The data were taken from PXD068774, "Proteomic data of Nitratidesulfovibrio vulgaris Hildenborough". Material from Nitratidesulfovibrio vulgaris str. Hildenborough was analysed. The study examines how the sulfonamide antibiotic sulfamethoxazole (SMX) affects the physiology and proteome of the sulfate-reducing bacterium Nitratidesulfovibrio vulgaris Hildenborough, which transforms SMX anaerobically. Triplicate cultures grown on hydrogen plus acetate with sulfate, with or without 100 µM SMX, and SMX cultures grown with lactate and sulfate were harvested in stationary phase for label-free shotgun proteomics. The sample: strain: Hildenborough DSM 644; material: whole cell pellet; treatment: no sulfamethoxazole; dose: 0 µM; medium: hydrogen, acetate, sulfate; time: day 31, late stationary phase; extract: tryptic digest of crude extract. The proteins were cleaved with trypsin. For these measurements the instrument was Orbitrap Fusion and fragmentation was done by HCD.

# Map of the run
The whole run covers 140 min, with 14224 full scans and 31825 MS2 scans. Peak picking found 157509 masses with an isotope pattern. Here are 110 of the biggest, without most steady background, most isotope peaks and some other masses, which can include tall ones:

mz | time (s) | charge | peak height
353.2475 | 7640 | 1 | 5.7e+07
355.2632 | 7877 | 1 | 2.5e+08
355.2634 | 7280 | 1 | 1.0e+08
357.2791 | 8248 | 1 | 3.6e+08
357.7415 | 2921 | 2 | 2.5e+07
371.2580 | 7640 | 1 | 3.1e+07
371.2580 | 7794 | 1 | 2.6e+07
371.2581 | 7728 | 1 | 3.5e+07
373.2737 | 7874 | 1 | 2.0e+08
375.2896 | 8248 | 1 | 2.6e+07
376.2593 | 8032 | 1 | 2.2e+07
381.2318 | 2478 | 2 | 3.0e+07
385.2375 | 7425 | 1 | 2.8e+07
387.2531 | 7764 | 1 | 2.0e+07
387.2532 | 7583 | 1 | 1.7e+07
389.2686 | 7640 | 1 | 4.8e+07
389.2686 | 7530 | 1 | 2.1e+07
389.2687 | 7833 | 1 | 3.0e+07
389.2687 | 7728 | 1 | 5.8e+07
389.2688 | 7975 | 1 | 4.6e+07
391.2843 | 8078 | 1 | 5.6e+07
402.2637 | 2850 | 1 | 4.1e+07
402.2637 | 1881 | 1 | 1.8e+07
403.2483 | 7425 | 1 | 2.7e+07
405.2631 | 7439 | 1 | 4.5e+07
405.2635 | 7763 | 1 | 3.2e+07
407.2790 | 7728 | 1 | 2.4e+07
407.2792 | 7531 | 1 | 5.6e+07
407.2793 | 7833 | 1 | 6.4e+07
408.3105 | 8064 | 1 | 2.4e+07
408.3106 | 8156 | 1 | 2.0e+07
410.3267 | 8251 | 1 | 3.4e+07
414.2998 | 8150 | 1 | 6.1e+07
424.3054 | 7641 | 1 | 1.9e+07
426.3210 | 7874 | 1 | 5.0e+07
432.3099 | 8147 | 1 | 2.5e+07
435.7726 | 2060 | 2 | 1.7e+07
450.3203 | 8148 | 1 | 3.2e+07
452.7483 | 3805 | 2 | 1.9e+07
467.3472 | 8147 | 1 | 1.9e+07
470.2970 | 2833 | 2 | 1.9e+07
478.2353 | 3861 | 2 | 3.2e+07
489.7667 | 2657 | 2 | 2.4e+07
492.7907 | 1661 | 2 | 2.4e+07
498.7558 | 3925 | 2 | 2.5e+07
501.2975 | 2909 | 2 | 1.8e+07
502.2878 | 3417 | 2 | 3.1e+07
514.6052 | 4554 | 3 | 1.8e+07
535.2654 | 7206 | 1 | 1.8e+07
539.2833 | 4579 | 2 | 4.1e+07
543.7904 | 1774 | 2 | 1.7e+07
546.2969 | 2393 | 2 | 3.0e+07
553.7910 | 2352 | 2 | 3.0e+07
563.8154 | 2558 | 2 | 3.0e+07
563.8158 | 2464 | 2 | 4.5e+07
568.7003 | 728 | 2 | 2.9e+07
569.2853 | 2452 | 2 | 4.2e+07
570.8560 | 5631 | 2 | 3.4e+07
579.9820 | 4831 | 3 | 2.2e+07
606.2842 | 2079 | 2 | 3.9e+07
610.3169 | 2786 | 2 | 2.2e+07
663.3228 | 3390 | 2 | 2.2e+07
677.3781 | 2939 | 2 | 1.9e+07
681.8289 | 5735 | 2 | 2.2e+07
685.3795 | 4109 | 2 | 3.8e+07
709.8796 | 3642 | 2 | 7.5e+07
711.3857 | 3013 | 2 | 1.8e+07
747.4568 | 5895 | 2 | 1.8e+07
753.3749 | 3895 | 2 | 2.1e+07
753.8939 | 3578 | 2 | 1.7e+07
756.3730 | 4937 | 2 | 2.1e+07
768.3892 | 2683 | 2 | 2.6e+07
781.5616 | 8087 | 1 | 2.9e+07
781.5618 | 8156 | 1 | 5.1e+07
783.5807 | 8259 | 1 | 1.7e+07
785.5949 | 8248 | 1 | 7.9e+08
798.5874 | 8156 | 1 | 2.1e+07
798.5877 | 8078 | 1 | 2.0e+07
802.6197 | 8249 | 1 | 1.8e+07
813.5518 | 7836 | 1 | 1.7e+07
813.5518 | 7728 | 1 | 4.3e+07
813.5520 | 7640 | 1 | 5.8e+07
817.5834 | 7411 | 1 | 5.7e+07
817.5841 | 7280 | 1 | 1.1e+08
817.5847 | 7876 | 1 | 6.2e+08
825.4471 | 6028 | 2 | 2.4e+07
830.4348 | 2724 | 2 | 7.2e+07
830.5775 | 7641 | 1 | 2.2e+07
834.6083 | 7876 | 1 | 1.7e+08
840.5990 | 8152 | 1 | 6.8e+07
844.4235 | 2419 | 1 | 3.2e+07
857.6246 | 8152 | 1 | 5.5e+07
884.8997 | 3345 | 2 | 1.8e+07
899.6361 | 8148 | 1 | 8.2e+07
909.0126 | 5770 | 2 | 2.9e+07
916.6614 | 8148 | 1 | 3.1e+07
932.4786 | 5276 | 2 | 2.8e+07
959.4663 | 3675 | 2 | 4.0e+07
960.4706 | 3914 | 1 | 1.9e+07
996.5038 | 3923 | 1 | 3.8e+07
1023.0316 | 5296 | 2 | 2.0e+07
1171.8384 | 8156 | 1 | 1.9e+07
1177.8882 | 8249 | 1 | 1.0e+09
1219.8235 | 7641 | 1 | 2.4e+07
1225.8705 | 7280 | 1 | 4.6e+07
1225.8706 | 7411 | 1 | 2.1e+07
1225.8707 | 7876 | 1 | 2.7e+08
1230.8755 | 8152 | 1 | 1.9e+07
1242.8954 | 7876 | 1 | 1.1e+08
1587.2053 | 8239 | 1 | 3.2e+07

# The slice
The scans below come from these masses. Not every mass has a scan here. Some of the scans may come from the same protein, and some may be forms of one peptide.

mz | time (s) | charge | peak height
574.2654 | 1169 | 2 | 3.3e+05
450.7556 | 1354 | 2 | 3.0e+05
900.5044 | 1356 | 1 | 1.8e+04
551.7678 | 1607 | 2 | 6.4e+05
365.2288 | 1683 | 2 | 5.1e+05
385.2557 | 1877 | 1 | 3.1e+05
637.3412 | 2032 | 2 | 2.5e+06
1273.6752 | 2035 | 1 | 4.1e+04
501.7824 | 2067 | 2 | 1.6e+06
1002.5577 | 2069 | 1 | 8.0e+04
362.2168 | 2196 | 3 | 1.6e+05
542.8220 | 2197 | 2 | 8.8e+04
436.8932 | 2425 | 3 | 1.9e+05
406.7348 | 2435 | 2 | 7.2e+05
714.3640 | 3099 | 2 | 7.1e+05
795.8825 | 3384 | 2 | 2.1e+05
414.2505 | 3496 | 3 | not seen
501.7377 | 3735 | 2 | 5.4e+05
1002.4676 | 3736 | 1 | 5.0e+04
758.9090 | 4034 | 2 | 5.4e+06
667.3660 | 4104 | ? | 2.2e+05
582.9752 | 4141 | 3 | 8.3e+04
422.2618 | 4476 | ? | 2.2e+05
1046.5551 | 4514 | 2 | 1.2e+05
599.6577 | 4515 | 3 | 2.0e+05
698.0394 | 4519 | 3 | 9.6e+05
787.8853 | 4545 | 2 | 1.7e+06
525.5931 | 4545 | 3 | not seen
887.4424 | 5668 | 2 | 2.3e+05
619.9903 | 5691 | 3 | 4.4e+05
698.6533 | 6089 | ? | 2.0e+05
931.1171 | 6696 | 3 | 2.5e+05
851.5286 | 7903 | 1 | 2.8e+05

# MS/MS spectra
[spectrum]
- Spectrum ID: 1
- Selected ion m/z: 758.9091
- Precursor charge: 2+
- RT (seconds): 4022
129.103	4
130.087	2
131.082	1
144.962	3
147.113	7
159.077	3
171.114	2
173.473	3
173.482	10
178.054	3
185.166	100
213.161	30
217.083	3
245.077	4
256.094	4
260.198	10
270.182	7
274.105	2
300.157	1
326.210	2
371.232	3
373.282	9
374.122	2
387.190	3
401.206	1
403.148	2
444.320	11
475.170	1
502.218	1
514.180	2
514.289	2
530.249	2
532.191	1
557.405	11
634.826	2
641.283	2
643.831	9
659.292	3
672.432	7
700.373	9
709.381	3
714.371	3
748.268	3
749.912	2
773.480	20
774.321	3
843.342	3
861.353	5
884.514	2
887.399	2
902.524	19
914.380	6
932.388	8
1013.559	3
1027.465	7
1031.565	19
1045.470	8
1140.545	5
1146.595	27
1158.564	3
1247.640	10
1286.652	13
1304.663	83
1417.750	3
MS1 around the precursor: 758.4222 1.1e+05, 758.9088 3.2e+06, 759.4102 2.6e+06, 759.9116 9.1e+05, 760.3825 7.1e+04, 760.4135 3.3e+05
Ions assigned:
| m/z | ion |
|---|---|
| 129.103 | y1-H2O |
| 130.087 | y1-NH3 |
| 131.082 | internal GT-CO |
| 147.113 | y1 |
| 159.077 | internal GT |
| 171.114 | internal IG |
| 185.166 | a2 |
| 213.161 | b2 |
| 217.083 | internal TD |
| 245.077 | internal DE |
| 256.094 | internal GTD-H2O |
| 260.198 | y2 |
| 270.182 | b3 |
| 274.105 | internal GTD |
| 300.157 | internal DLA |
| 371.232 | b4 |
| 373.282 | y3 |
| 374.122 | internal DEE |
| 387.190 | internal IGTD |
| 401.206 | internal TDLA |
| 403.148 | internal GTDE |
| 444.320 | y4 |
| 475.170 | internal TDEE |
| 557.405 | y5 |
| 643.831 | y12-H2O²⁺ |
| 672.432 | y6 |
| 700.373 | y13-H2O²⁺ |
| 709.381 | y13²⁺ |
| 749.912 | prec-H2O²⁺ |
| 773.480 | y7 |
| 884.514 | y8-H2O |
| 902.524 | y8 |
| 1013.559 | y9-H2O |
| 1031.565 | y9 |
| 1146.595 | y10 |
| 1247.640 | y11 |
| 1286.652 | y12-H2O |
| 1304.663 | y12 |
| 1417.750 | y13 |
Best candidate: VIGTDEETDLALLK
P(correct): 99%

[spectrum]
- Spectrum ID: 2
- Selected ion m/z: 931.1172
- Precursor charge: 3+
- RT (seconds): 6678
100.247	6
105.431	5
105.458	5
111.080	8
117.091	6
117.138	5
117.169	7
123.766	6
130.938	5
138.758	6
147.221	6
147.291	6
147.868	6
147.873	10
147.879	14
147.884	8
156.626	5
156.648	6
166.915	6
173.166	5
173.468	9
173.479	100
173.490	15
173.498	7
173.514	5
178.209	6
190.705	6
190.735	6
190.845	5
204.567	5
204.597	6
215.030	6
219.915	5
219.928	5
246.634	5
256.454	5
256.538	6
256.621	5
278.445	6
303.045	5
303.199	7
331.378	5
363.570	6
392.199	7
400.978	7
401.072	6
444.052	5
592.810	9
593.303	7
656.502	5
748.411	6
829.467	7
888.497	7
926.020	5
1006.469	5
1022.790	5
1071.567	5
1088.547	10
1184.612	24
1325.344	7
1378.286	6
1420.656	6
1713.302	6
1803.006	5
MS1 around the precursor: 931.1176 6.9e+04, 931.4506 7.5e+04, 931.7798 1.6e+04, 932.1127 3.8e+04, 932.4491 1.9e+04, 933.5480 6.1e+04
Ions assigned:
| m/z | ion |
|---|---|
| 392.199 | y3 |
| 592.810 | y12²⁺ |
| 829.467 | y8 |
| 1006.469 | b9 |
| 1184.612 | y12 |
Best candidate: SGPFDNFLQTDASINPGNSGGPLINMK
P(correct): 60%

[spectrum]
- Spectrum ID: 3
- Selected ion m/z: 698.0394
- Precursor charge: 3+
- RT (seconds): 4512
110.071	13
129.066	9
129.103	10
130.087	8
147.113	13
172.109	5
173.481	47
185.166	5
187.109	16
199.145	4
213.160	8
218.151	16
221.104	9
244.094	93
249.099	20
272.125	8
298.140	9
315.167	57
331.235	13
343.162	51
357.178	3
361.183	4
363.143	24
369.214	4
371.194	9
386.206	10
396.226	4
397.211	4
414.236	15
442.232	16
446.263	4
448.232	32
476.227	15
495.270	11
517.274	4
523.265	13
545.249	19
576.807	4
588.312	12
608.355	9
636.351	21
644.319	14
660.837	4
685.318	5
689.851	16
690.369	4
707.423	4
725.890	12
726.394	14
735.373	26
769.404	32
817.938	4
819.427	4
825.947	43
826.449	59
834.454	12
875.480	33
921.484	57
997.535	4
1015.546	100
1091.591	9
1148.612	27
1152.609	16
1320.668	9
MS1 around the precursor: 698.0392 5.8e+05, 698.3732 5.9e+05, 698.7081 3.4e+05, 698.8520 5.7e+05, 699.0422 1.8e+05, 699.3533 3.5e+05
Ions assigned:
| m/z | ion |
|---|---|
| 110.071 | immonium H |
| 129.066 | b2 |
| 129.103 | y1-H2O |
| 130.087 | y1-NH3 |
| 147.113 | y1 |
| 185.166 | internal VL-CO |
| 199.145 | internal VV |
| 213.160 | internal VL |
| 218.151 | y2 |
| 244.094 | b3 |
| 272.125 | internal GDV |
| 315.167 | a4 |
| 331.235 | y3 |
| 343.162 | b4 |
| 371.194 | internal GDVV |
| 386.206 | internal LSAN |
| 414.236 | a5 |
| 442.232 | b5 |
| 446.263 | y4 |
| 448.232 | internal HPVN |
| 576.807 | y11²⁺ |
| 690.369 | y13²⁺ |
| 725.890 | y14²⁺ |
| 726.394 | y14²⁺+i |
| 769.404 | y15²⁺ |
| 819.427 | y8 |
| 825.947 | y16²⁺ |
| 826.449 | y16²⁺+i |
| 875.480 | y17²⁺ |
| 997.535 | y10-H2O |
| 1015.546 | y10 |
| 1152.609 | y11 |
Best candidate: AGDVVLSANLHPVNSTADLAK
P(correct): 99%

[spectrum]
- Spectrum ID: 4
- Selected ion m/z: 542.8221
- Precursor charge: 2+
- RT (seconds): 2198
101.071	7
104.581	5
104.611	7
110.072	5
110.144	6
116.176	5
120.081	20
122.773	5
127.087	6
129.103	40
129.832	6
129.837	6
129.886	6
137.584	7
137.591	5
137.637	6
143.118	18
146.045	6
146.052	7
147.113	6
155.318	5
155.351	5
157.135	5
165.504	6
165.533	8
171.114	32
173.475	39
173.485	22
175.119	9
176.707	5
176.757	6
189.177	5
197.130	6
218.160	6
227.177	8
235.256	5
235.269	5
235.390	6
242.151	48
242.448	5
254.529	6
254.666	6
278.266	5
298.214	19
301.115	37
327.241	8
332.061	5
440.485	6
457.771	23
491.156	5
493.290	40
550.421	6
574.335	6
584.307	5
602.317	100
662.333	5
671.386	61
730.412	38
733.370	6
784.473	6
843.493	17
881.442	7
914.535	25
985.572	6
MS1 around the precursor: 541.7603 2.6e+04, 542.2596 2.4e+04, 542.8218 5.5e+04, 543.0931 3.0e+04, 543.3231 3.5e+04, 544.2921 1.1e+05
Ions assigned:
| m/z | ion |
|---|---|
| 129.103 | y1-H2O |
| 143.118 | a2 |
| 147.113 | y1 |
| 171.114 | b2 |
| 242.151 | b3 |
| 457.771 | y9²⁺ |
| 493.290 | y10²⁺ |
| 584.307 | y6-H2O |
| 602.317 | y6 |
| 730.412 | y7 |
| 843.493 | y8 |
| 914.535 | y9 |
| 985.572 | y10 |
Best candidate: VAALKPGETAK
P(correct): 99%

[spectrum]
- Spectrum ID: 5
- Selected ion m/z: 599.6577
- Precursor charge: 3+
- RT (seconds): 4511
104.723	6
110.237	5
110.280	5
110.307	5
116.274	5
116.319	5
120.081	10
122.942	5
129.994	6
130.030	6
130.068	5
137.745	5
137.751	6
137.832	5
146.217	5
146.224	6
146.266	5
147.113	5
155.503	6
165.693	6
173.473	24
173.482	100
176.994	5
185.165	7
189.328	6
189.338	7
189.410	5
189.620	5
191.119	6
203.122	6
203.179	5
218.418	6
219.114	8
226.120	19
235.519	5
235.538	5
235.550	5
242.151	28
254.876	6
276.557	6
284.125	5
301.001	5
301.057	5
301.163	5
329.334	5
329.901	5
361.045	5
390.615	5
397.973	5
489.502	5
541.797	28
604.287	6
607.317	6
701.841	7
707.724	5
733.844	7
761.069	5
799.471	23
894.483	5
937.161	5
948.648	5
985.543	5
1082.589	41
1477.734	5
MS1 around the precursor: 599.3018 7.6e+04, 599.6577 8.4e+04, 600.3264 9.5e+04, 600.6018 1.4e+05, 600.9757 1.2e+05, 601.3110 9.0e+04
Ions assigned:
| m/z | ion |
|---|---|
| 147.113 | y1 |
| 242.151 | b3 |
| 284.125 | internal PGE |
| 541.797 | y11²⁺ |
| 607.317 | y12²⁺ |
| 799.471 | y8 |
| 985.543 | y10 |
| 1082.589 | y11 |
Best candidate: GALVGSVMPGEPADKAGIK
P(correct): 90%

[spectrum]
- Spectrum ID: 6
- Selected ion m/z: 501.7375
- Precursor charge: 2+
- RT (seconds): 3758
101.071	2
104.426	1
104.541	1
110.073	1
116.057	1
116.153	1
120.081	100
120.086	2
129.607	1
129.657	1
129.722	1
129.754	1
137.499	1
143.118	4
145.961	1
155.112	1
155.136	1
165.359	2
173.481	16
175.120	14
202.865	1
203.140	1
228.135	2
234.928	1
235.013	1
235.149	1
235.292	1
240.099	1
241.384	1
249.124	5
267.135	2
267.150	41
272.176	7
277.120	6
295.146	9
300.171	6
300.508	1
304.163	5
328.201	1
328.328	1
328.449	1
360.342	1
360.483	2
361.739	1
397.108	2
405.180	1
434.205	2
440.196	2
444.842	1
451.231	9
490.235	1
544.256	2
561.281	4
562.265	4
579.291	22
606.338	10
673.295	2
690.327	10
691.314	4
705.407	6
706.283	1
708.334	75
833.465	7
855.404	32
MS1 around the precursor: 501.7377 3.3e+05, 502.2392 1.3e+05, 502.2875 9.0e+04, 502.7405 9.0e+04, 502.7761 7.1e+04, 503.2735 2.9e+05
Ions assigned:
| m/z | ion |
|---|---|
| 101.071 | immonium Q |
| 120.081 | immonium F |
| 175.120 | y1 |
| 249.124 | internal FE-CO |
| 267.150 | a2 |
| 277.120 | internal FE |
| 295.146 | b2 |
| 304.163 | y2 |
| 405.180 | internal FEQ |
| 434.205 | y3-NH3 |
| 451.231 | y3 |
| 561.281 | y4-H2O |
| 562.265 | y4-NH3 |
| 579.291 | y4 |
| 690.327 | y5-H2O |
| 691.314 | y5-NH3 |
| 708.334 | y5 |
| 855.404 | y6 |
Best candidate: FFEQFER
P(correct): 99%
Another precursor seems to contribute: VAGAVGFNLR (2+, m/z 502.29): b3 228.135, y5 606.338, y6 705.407, y8 833.465

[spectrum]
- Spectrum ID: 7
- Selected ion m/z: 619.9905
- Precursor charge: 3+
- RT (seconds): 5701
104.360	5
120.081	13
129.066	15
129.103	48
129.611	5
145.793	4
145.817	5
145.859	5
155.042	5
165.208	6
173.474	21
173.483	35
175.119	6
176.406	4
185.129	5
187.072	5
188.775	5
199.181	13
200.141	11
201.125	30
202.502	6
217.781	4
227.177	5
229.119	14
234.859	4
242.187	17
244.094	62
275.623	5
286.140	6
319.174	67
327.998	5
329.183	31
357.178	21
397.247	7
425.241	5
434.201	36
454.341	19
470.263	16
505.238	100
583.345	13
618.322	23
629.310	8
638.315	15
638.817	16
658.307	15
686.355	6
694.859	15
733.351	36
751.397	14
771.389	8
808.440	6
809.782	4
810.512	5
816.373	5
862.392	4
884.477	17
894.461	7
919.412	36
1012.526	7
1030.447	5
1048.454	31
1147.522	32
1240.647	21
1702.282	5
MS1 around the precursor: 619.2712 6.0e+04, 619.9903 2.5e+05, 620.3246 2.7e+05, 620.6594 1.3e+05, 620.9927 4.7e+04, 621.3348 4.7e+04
Ions assigned:
| m/z | ion |
|---|---|
| 129.066 | b2 |
| 175.119 | y1 |
| 185.129 | internal IA |
| 187.072 | internal EG |
| 199.181 | internal IL-CO |
| 201.125 | internal DI-CO |
| 227.177 | internal IL |
| 229.119 | internal DI |
| 242.187 | internal LK |
| 244.094 | b3 |
| 286.140 | internal GDI |
| 319.174 | y3 |
| 329.183 | a4 |
| 357.178 | b4 |
| 397.247 | b8-NH3²⁺ |
| 434.201 | y4 |
| 454.341 | internal LLKV |
| 470.263 | b5 |
| 505.238 | y5 |
| 583.345 | b6 |
| 618.322 | y6 |
| 629.310 | y12-H2O²⁺ |
| 638.315 | y12²⁺ |
| 638.817 | y12²⁺+i |
| 694.859 | y13²⁺ |
| 733.351 | y7 |
| 751.397 | y14²⁺ |
| 810.512 | b8 |
| 862.392 | y8 |
| 919.412 | y9 |
| 1030.447 | y10-H2O |
| 1048.454 | y10 |
| 1147.522 | y11 |
| 1240.647 | b12 |
Best candidate: AGDILLKVEGEDIADSGR
P(correct): 99%

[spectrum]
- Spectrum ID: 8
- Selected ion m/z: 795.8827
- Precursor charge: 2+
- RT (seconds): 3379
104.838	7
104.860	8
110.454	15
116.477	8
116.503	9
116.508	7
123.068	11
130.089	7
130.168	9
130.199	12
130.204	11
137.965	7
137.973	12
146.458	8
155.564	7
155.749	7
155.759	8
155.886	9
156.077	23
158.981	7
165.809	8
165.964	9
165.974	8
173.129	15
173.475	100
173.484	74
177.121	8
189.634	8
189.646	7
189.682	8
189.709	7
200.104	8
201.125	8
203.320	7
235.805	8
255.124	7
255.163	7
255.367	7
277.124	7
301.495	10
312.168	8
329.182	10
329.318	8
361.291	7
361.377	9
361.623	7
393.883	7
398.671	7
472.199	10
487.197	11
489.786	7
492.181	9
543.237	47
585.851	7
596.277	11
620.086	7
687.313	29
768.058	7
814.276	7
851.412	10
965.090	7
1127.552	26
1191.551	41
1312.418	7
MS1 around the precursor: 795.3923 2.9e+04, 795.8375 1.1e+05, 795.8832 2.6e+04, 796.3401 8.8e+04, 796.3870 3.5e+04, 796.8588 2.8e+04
Ions assigned:
| m/z | ion |
|---|---|
| 173.129 | a2 |
| 201.125 | b2 |
| 329.182 | b3 |
| 596.277 | y10²⁺ |
| 687.313 | y12-NH3²⁺ |
| 851.412 | y7 |
| 1127.552 | y10-CH4SO |
| 1191.551 | y10 |
Best candidate: TVQAPENPFGDM(ox)LR
P(correct): 90%

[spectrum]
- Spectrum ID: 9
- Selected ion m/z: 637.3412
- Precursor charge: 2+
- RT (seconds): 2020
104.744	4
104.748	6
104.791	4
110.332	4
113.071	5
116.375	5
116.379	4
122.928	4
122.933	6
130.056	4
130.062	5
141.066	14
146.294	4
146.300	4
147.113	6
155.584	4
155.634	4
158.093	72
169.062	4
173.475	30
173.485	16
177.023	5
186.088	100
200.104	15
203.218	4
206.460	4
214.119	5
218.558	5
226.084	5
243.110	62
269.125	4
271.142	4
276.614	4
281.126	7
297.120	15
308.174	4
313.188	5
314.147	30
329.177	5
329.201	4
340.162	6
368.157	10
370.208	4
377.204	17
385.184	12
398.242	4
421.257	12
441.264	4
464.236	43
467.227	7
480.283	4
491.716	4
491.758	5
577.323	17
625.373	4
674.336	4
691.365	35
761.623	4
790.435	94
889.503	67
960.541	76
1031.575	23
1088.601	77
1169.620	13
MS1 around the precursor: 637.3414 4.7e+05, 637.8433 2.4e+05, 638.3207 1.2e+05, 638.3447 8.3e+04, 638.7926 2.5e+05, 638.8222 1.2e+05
Ions assigned:
| m/z | ion |
|---|---|
| 147.113 | y1 |
| 158.093 | a2 |
| 169.062 | b2-NH3 |
| 186.088 | b2 |
| 200.104 | internal AGA |
| 214.119 | internal VN |
| 226.084 | b3-NH3 |
| 243.110 | b3 |
| 271.142 | internal AGAA |
| 297.120 | b4-NH3 |
| 313.188 | internal VVN |
| 314.147 | b4 |
| 368.157 | b5-NH3 |
| 377.204 | y3 |
| 385.184 | b5 |
| 464.236 | y4 |
| 467.227 | b6-NH3 |
| 577.323 | y5 |
| 674.336 | y6-NH3 |
| 691.365 | y6 |
| 790.435 | y7 |
| 889.503 | y8 |
| 960.541 | y9 |
| 1031.575 | y10 |
| 1088.601 | y11 |
Best candidate: NAGAAVVNISTEK
P(correct): 99%

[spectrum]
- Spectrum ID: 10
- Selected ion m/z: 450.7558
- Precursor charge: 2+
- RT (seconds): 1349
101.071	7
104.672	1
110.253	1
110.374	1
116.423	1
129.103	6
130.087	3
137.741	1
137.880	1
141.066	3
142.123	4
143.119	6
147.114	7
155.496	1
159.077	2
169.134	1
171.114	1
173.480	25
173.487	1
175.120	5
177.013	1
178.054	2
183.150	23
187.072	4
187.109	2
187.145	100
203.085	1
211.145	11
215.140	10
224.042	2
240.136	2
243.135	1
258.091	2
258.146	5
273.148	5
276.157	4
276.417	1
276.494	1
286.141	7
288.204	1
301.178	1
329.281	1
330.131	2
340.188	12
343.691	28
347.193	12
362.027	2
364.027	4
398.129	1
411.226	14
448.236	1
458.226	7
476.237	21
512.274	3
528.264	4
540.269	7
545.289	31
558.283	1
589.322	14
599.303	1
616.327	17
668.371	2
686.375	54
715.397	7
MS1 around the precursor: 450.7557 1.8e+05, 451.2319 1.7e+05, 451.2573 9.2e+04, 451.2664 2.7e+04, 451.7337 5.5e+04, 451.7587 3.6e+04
Ions assigned:
| m/z | ion |
|---|---|
| 129.103 | y1-H2O |
| 130.087 | y1-NH3 |
| 147.114 | y1 |
| 183.150 | internal IP-CO |
| 187.145 | a2 |
| 211.145 | internal IP |
| 215.140 | b2 |
| 243.135 | internal IE |
| 258.146 | y2-H2O |
| 276.157 | y2 |
| 330.131 | internal EAE |
| 340.188 | internal PIE |
| 343.691 | y6²⁺ |
| 347.193 | y3 |
| 411.226 | internal PIEA |
| 458.226 | y4-H2O |
| 476.237 | y4 |
| 540.269 | internal PIEAE |
| 589.322 | y5 |
| 668.371 | y6-H2O |
| 686.375 | y6 |
Best candidate: TIPIEAEK
P(correct): 99%
Another precursor seems to contribute: ADVAPC(cam)IR (2+, m/z 451.23): y1 175.120, b2 187.072, b3 286.141, y2 288.204, y3 448.236, y4 545.289, y5 616.327, y6 715.397

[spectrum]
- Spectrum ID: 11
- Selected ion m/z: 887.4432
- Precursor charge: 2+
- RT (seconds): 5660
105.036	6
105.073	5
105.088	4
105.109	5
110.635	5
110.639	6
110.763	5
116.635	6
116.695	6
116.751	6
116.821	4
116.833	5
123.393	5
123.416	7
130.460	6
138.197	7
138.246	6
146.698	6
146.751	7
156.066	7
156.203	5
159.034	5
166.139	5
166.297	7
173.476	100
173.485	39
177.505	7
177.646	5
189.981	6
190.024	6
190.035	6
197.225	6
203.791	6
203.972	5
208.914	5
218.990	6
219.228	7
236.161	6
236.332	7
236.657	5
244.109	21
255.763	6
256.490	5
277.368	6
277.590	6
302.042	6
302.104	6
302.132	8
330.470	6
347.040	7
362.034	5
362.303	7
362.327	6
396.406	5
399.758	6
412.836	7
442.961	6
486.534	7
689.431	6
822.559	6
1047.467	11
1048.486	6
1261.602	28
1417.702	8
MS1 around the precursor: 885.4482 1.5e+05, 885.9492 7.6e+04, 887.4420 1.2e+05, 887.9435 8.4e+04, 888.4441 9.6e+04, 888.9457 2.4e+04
Ions assigned:
| m/z | ion |
|---|---|
| 244.109 | b2 |
| 1047.467 | y9 |
| 1261.602 | y11 |
| 1417.702 | y13 |
Best candidate: GWIGVTIQDVDENTAR
P(correct): 90%

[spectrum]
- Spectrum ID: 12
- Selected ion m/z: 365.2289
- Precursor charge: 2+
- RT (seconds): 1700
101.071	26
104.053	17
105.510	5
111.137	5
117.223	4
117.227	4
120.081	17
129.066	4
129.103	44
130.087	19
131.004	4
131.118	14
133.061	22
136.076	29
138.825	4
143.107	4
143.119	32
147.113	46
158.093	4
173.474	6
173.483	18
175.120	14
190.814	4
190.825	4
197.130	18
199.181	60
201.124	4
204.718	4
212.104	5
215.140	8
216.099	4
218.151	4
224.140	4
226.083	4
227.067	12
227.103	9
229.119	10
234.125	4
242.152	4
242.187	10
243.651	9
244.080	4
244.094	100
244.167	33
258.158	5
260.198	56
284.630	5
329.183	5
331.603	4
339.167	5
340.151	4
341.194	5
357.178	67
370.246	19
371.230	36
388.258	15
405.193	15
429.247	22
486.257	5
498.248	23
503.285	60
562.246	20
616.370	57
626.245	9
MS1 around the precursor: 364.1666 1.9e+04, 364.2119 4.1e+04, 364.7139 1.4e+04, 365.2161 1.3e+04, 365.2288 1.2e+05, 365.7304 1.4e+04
Ions assigned:
| m/z | ion |
|---|---|
| 101.071 | a2 |
| 129.066 | b2 |
| 129.103 | y1-H2O |
| 130.087 | y1-NH3 |
| 147.113 | y1 |
| 216.099 | a3 |
| 226.083 | b3-H2O |
| 242.187 | y2-H2O |
| 244.094 | b3 |
| 260.198 | y2 |
| 329.183 | a4 |
| 339.167 | b4-H2O |
| 357.178 | b4 |
Best candidate: AGDILLK
P(correct): 50%

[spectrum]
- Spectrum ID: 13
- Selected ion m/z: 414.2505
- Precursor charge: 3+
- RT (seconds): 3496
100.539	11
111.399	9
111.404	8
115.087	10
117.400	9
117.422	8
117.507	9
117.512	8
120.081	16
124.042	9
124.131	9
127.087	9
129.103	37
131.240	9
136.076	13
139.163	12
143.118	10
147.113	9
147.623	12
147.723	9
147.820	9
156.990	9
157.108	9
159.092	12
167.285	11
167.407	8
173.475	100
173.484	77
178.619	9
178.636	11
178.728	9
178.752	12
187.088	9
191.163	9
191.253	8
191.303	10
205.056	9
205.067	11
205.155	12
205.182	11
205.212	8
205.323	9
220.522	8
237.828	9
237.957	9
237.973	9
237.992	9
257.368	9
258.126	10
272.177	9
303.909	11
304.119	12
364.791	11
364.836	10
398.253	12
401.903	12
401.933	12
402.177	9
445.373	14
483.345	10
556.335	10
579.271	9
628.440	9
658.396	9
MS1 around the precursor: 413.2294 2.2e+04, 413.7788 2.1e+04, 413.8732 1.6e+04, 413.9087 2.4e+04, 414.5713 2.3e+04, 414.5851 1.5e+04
Ions assigned:
| m/z | ion |
|---|---|
| 129.103 | y1-H2O |
| 147.113 | y1 |
| 398.253 | b4 |
Best candidate: RVAALKPGETAK
P(correct): 40%

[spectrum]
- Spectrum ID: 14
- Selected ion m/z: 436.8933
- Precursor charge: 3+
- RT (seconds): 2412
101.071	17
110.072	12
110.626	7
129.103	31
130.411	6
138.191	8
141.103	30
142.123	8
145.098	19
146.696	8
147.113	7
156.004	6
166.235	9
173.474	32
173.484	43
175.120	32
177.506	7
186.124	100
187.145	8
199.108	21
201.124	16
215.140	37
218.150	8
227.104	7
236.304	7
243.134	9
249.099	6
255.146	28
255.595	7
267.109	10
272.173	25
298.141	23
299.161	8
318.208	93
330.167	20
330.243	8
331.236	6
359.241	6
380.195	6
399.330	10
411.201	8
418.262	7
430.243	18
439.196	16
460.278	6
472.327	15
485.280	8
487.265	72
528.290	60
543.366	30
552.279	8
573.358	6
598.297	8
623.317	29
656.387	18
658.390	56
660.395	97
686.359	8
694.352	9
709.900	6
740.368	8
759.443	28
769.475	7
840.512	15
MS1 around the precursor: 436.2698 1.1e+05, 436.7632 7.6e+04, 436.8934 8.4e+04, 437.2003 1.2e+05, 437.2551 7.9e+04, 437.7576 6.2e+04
Ions assigned:
| m/z | ion |
|---|---|
| 101.071 | immonium Q |
| 110.072 | immonium H |
| 145.098 | a2 |
| 175.120 | y1 |
| 255.146 | y2-NH3 |
| 272.173 | y2 |
| 299.161 | y6-H2O²⁺ |
| 380.195 | internal EHL |
| 411.201 | a4 |
| 430.243 | y4 |
| 439.196 | b4 |
| 487.265 | y5 |
| 552.279 | b5 |
| 598.297 | y6-NH3 |
| 623.317 | b6 |
| 686.359 | y7 |
| 694.352 | b7 |
| 740.368 | y8-NH3 |
Best candidate: TAEHLAAQGGTPR
P(correct): 99%
Another precursor seems to contribute: LTDALALR (2+, m/z 436.76): b2 215.140, b3 330.167, y3 359.241, y4 472.327, y5 543.366, y6 658.390, y7 759.443

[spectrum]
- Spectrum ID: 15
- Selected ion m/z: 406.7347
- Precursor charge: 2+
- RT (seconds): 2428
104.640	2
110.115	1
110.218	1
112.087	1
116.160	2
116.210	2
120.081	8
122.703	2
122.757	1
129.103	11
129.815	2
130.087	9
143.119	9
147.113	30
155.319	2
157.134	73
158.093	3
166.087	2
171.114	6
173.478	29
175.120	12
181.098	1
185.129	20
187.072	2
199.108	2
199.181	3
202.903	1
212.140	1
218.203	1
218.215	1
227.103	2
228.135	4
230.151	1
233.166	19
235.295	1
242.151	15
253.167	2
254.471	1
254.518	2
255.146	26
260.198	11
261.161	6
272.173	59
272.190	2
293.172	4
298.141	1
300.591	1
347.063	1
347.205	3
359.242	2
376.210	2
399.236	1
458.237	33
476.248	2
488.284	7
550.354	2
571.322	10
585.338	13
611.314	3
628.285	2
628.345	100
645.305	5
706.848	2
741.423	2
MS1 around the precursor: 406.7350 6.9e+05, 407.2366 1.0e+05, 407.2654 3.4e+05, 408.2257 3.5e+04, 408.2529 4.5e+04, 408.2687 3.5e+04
Ions assigned:
| m/z | ion |
|---|---|
| 112.087 | immonium R-NH3 |
| 143.119 | internal LG-CO |
| 157.134 | a2 |
| 158.093 | y1-NH3 |
| 171.114 | internal LG |
| 175.120 | y1 |
| 185.129 | b2 |
| 187.072 | internal GE |
| 199.108 | internal EP-CO |
| 227.103 | internal EP |
| 228.135 | internal GLG |
| 242.151 | b3 |
| 255.146 | y2-NH3 |
| 272.173 | y2 |
| 458.237 | y4 |
| 571.322 | y5 |
| 611.314 | y6-NH3 |
| 628.345 | y6 |
| 741.423 | y7 |
Best candidate: ALGLGEPR
P(correct): 99%

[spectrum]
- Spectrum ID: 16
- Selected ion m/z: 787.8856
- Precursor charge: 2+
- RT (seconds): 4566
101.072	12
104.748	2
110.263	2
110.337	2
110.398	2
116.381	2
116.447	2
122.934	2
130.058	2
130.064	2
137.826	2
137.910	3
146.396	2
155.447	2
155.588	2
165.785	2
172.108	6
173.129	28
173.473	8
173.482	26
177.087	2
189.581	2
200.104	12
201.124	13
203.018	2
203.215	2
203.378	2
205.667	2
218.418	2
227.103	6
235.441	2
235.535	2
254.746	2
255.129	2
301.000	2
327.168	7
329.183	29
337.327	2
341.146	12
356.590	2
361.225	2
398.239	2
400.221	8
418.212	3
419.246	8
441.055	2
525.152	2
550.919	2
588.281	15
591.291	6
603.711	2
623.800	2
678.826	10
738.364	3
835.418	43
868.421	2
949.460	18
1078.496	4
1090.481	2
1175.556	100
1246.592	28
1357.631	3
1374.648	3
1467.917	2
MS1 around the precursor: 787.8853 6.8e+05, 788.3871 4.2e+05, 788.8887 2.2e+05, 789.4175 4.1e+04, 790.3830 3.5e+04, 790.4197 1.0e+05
Against scan 8, the neutral mass is about 15.99 Da lighter. Shared peaks include scan 8's b2 and b3. Shifted by that mass, divided by the ion's charge: that scan's y7 to 835.418, y10 to 1175.556, y10²⁺ to 588.281.
Ions assigned:
| m/z | ion |
|---|---|
| 101.072 | immonium Q |
| 172.108 | internal QA-CO |
| 173.129 | a2 |
| 200.104 | internal QA |
| 201.124 | b2 |
| 227.103 | internal PE |
| 329.183 | b3 |
| 341.146 | internal PEN |
| 400.221 | b4 |
| 418.212 | y7²⁺ |
| 419.246 | y3 |
| 588.281 | y10²⁺ |
| 591.291 | y5 |
| 623.800 | y11²⁺ |
| 678.826 | y12-H2O²⁺ |
| 738.364 | y6 |
| 835.418 | y7 |
| 949.460 | y8 |
| 1078.496 | y9 |
| 1175.556 | y10 |
| 1246.592 | y11 |
| 1357.631 | y12-NH3 |
| 1374.648 | y12 |
Best candidate: TVQAPENPFGDMLR
P(correct): 99%

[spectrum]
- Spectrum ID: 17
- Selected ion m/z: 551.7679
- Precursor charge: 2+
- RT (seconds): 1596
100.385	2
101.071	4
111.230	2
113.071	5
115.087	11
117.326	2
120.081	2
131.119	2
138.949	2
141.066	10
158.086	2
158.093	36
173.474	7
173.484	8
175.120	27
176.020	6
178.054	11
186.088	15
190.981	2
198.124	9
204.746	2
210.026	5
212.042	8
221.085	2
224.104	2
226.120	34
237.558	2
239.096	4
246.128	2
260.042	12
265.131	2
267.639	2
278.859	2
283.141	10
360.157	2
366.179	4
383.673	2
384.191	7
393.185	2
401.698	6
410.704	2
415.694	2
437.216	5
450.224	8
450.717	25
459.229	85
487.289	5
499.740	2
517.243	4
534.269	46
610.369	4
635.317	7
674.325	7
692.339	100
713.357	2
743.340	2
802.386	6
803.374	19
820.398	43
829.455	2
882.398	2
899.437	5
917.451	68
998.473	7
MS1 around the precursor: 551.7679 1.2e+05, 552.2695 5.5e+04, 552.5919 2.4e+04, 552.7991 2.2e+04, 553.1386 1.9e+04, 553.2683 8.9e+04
Ions assigned:
| m/z | ion |
|---|---|
| 101.071 | immonium Q |
| 120.081 | immonium F |
| 158.093 | a2 |
| 175.120 | y1 |
| 186.088 | b2 |
| 198.124 | internal PQ-CO |
| 226.120 | internal PQ |
| 265.131 | b3-H2O |
| 283.141 | b3 |
| 360.157 | internal PFD |
| 384.191 | internal PQGT |
| 401.698 | y7-H2O²⁺ |
| 410.704 | y7²⁺ |
| 437.216 | y3 |
| 450.224 | y8-H2O²⁺ |
| 450.717 | y8-NH3²⁺ |
| 459.229 | y8²⁺ |
| 517.243 | y4-NH3 |
| 534.269 | y4 |
| 635.317 | y5 |
| 674.325 | y6-H2O |
| 692.339 | y6 |
| 802.386 | y7-H2O |
| 803.374 | y7-NH3 |
| 820.398 | y7 |
| 899.437 | y8-H2O |
| 917.451 | y8 |
Best candidate: NAPQGTPFDR
P(correct): 99%

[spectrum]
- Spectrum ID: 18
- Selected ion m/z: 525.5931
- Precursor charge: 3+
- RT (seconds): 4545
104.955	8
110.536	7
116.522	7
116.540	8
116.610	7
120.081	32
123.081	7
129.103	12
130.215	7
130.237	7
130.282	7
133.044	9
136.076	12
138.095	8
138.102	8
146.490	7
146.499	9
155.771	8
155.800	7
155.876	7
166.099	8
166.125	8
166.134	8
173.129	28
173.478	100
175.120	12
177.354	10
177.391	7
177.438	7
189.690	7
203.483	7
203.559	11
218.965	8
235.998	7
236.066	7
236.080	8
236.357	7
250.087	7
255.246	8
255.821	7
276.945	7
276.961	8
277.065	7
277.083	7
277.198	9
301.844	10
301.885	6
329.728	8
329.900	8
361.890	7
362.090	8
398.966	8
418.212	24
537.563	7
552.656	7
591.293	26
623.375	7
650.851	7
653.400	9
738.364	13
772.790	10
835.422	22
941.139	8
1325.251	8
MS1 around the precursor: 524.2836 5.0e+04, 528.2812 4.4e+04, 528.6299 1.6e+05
The same neutral mass as scan 16, in a different charge state and at about the same time. The peaks in common include that scan's y5, y6, y7 and y7²⁺.
Ions assigned:
| m/z | ion |
|---|---|
| 120.081 | immonium F |
| 173.129 | a2 |
| 175.120 | y1 |
| 418.212 | y7²⁺ |
| 591.293 | y5 |
| 738.364 | y6 |
| 835.422 | y7 |
Best candidate: TVQAPENPFGDMLR
P(correct): 90%

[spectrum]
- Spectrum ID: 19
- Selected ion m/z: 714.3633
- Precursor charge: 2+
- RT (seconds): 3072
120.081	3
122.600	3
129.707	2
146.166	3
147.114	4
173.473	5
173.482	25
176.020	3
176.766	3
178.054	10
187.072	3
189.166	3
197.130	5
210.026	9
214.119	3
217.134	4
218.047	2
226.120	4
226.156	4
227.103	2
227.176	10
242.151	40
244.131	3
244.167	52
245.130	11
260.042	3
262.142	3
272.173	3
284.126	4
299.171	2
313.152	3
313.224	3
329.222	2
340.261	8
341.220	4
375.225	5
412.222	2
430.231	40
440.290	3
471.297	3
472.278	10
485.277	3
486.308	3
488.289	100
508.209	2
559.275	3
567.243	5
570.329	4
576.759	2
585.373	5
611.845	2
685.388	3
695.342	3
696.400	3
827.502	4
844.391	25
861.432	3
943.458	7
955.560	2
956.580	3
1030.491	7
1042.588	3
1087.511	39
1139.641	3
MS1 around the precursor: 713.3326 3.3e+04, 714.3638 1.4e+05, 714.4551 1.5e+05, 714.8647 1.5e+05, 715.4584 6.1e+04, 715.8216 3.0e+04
Against scan 5, the neutral mass is about 369.24 Da lighter. Shared peaks include scan 5's b3 and y1. Moved by the same mass: scan 5's y8 to 430.231 (y4 here).
Ions assigned:
| m/z | ion |
|---|---|
| 147.114 | y1 |
| 242.151 | b3 |
| 244.131 | y2-H2O |
| 262.142 | y2 |
| 284.126 | internal PGE |
| 313.224 | a4 |
| 341.220 | b4 |
| 412.222 | y4-H2O |
| 430.231 | y4 |
| 485.277 | b6 |
| 559.275 | y5 |
| 567.243 | internal PGEPAD |
| 695.342 | y7-H2O |
| 844.391 | y8 |
| 943.458 | y9 |
| 1030.491 | y10 |
| 1087.511 | y11 |
Best candidate: GALVGSVMPGEPADK
P(correct): 99%

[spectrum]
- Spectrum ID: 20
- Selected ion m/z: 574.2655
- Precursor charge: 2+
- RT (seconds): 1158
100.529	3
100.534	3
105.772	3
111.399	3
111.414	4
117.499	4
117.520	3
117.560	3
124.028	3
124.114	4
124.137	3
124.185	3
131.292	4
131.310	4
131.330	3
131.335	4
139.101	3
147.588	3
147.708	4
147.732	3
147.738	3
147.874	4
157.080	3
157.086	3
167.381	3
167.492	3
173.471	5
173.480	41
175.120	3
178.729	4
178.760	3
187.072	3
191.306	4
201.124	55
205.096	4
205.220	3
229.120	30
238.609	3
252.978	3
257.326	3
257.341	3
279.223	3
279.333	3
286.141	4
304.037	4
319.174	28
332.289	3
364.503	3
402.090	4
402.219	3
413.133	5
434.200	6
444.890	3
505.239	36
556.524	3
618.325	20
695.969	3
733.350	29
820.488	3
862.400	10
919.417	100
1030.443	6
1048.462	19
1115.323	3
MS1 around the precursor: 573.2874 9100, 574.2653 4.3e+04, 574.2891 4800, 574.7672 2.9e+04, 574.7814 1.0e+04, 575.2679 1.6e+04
Compared with scan 7, the neutral mass is about 710.43 Da lighter. The peaks in common include scan 7's y3, y4, y5, y6, y7, y8, y9 and y10.
Ions assigned:
| m/z | ion |
|---|---|
| 175.120 | y1 |
| 187.072 | internal EG |
| 201.124 | a2 |
| 229.120 | b2 |
| 286.141 | b3 |
| 319.174 | y3 |
| 434.200 | y4 |
| 505.239 | y5 |
| 618.325 | y6 |
| 733.350 | y7 |
| 862.400 | y8 |
| 919.417 | y9 |
| 1030.443 | y10-H2O |
| 1048.462 | y10 |
Best candidate: VEGEDIADSGR
P(correct): 99%

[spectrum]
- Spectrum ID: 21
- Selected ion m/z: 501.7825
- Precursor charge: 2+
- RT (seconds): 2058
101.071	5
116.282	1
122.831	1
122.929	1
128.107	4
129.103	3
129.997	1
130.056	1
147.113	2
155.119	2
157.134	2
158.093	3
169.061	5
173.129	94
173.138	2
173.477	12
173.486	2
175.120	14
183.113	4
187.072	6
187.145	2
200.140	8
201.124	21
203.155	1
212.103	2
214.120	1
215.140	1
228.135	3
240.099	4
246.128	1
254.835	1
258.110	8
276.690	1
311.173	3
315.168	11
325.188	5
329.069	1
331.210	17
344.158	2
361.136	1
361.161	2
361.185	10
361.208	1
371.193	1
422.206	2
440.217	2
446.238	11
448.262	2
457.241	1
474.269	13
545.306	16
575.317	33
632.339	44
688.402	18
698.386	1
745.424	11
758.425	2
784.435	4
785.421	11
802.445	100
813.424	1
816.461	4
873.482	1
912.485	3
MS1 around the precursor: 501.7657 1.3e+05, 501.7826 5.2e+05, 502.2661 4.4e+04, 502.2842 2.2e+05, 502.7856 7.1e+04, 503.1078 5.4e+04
Ions assigned:
| m/z | ion |
|---|---|
| 158.093 | y1-NH3 |
| 173.129 | a2 |
| 175.120 | y1 |
| 183.113 | b2-H2O |
| 187.145 | internal LT-CO |
| 200.140 | internal NL-CO |
| 201.124 | b2 |
| 214.120 | internal VN |
| 215.140 | internal LT |
| 228.135 | internal NL |
| 315.168 | b3 |
| 344.158 | y3-NH3 |
| 361.185 | y3 |
| 457.241 | y4-NH3 |
| 474.269 | y4 |
| 575.317 | y5 |
| 688.402 | y6 |
| 784.435 | y7-H2O |
| 785.421 | y7-NH3 |
| 802.445 | y7 |
Best candidate: TVNLTLGER
P(correct): 99%
Another precursor seems to contribute: EGALSVDGVR (2+, m/z 501.76): b2 187.072, b3 258.110, y3 331.210, b4 371.193, y4 446.238, y5 545.306, y6 632.339, y7 745.424, y8 816.461, y9 873.482

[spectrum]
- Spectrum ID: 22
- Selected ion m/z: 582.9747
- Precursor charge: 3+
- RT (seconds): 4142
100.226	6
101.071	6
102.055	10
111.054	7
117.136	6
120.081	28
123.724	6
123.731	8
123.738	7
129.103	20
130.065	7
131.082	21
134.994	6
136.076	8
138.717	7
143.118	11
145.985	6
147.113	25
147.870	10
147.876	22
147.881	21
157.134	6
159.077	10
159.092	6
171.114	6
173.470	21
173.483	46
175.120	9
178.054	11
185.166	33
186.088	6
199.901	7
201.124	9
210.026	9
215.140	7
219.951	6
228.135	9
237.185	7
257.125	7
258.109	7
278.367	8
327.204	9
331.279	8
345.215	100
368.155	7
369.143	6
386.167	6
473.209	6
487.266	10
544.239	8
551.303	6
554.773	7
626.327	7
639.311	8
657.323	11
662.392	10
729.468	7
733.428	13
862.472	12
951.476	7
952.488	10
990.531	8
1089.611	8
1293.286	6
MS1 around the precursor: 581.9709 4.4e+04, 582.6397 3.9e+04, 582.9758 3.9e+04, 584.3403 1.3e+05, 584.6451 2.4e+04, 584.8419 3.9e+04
Ions assigned: -
Best candidate: no reliable match

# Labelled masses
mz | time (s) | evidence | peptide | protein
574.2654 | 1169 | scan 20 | VEGEDIADSGR | Probable periplasmic serine endoprotease DegP-like (Q72C16)
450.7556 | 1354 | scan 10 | TIPIEAEK | Probable periplasmic serine endoprotease DegP-like (Q72C16)
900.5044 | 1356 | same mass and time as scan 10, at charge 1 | TIPIEAEK | Probable periplasmic serine endoprotease DegP-like (Q72C16)
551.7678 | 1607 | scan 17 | NAPQGTPFDR | Probable periplasmic serine endoprotease DegP-like (Q72C16)
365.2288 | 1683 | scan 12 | AGDILLK (only a guess) | Probable periplasmic serine endoprotease DegP-like (Q72C16), if the peptide is right
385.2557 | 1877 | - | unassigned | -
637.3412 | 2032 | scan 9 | NAGAAVVNISTEK | Probable periplasmic serine endoprotease DegP-like (Q72C16)
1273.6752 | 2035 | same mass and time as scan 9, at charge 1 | NAGAAVVNISTEK | Probable periplasmic serine endoprotease DegP-like (Q72C16)
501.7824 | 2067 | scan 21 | TVNLTLGER | Probable periplasmic serine endoprotease DegP-like (Q72C16)
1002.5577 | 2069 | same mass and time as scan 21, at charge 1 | TVNLTLGER | Probable periplasmic serine endoprotease DegP-like (Q72C16)
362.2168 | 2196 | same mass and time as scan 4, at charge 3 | VAALKPGETAK | Probable periplasmic serine endoprotease DegP-like (Q72C16)
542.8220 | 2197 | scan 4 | VAALKPGETAK | Probable periplasmic serine endoprotease DegP-like (Q72C16)
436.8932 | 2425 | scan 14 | TAEHLAAQGGTPR | Probable periplasmic serine endoprotease DegP-like (Q72C16)
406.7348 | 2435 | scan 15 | ALGLGEPR | Probable periplasmic serine endoprotease DegP-like (Q72C16)
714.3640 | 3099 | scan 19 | GALVGSVMPGEPADK | Probable periplasmic serine endoprotease DegP-like (Q72C16)
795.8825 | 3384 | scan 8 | TVQAPENPFGDM(ox)LR | Probable periplasmic serine endoprotease DegP-like (Q72C16)
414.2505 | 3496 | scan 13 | RVAALKPGETAK (only a guess) | Probable periplasmic serine endoprotease DegP-like (Q72C16), if the peptide is right
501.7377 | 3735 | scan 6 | FFEQFER | Probable periplasmic serine endoprotease DegP-like (Q72C16)
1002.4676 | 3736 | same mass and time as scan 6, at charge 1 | FFEQFER | Probable periplasmic serine endoprotease DegP-like (Q72C16)
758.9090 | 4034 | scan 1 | VIGTDEETDLALLK | Probable periplasmic serine endoprotease DegP-like (Q72C16)
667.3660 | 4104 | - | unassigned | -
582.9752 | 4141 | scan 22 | unassigned | -
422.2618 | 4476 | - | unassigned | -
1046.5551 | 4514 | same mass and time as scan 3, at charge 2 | AGDVVLSANLHPVNSTADLAK | Probable periplasmic serine endoprotease DegP-like (Q72C16)
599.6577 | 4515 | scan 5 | GALVGSVMPGEPADKAGIK | Probable periplasmic serine endoprotease DegP-like (Q72C16)
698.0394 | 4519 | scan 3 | AGDVVLSANLHPVNSTADLAK | Probable periplasmic serine endoprotease DegP-like (Q72C16)
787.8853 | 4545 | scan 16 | TVQAPENPFGDMLR | Probable periplasmic serine endoprotease DegP-like (Q72C16)
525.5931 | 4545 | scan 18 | TVQAPENPFGDMLR | Probable periplasmic serine endoprotease DegP-like (Q72C16)
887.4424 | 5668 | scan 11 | GWIGVTIQDVDENTAR | Probable periplasmic serine endoprotease DegP-like (Q72C16)
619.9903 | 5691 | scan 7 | AGDILLKVEGEDIADSGR | Probable periplasmic serine endoprotease DegP-like (Q72C16)
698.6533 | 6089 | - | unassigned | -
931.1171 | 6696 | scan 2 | SGPFDNFLQTDASINPGNSGGPLINMK (uncertain) | Probable periplasmic serine endoprotease DegP-like (Q72C16), if the peptide is right
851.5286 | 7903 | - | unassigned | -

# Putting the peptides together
- Scans 1, 3, 4, 5, 6, 7, 8, 9, 10, 11, 14, 15, 16, 17, 18, 19, 20 and 21: 16 peptides of Probable periplasmic serine endoprotease DegP-like (DVU_1468, Q72C16). These scans cover residues 37-80, 136-149, 268-328, 333-343, 354-375, 429-449 and 475-482 of its 482 residues. Scans 2, 12 and 13 may belong here too.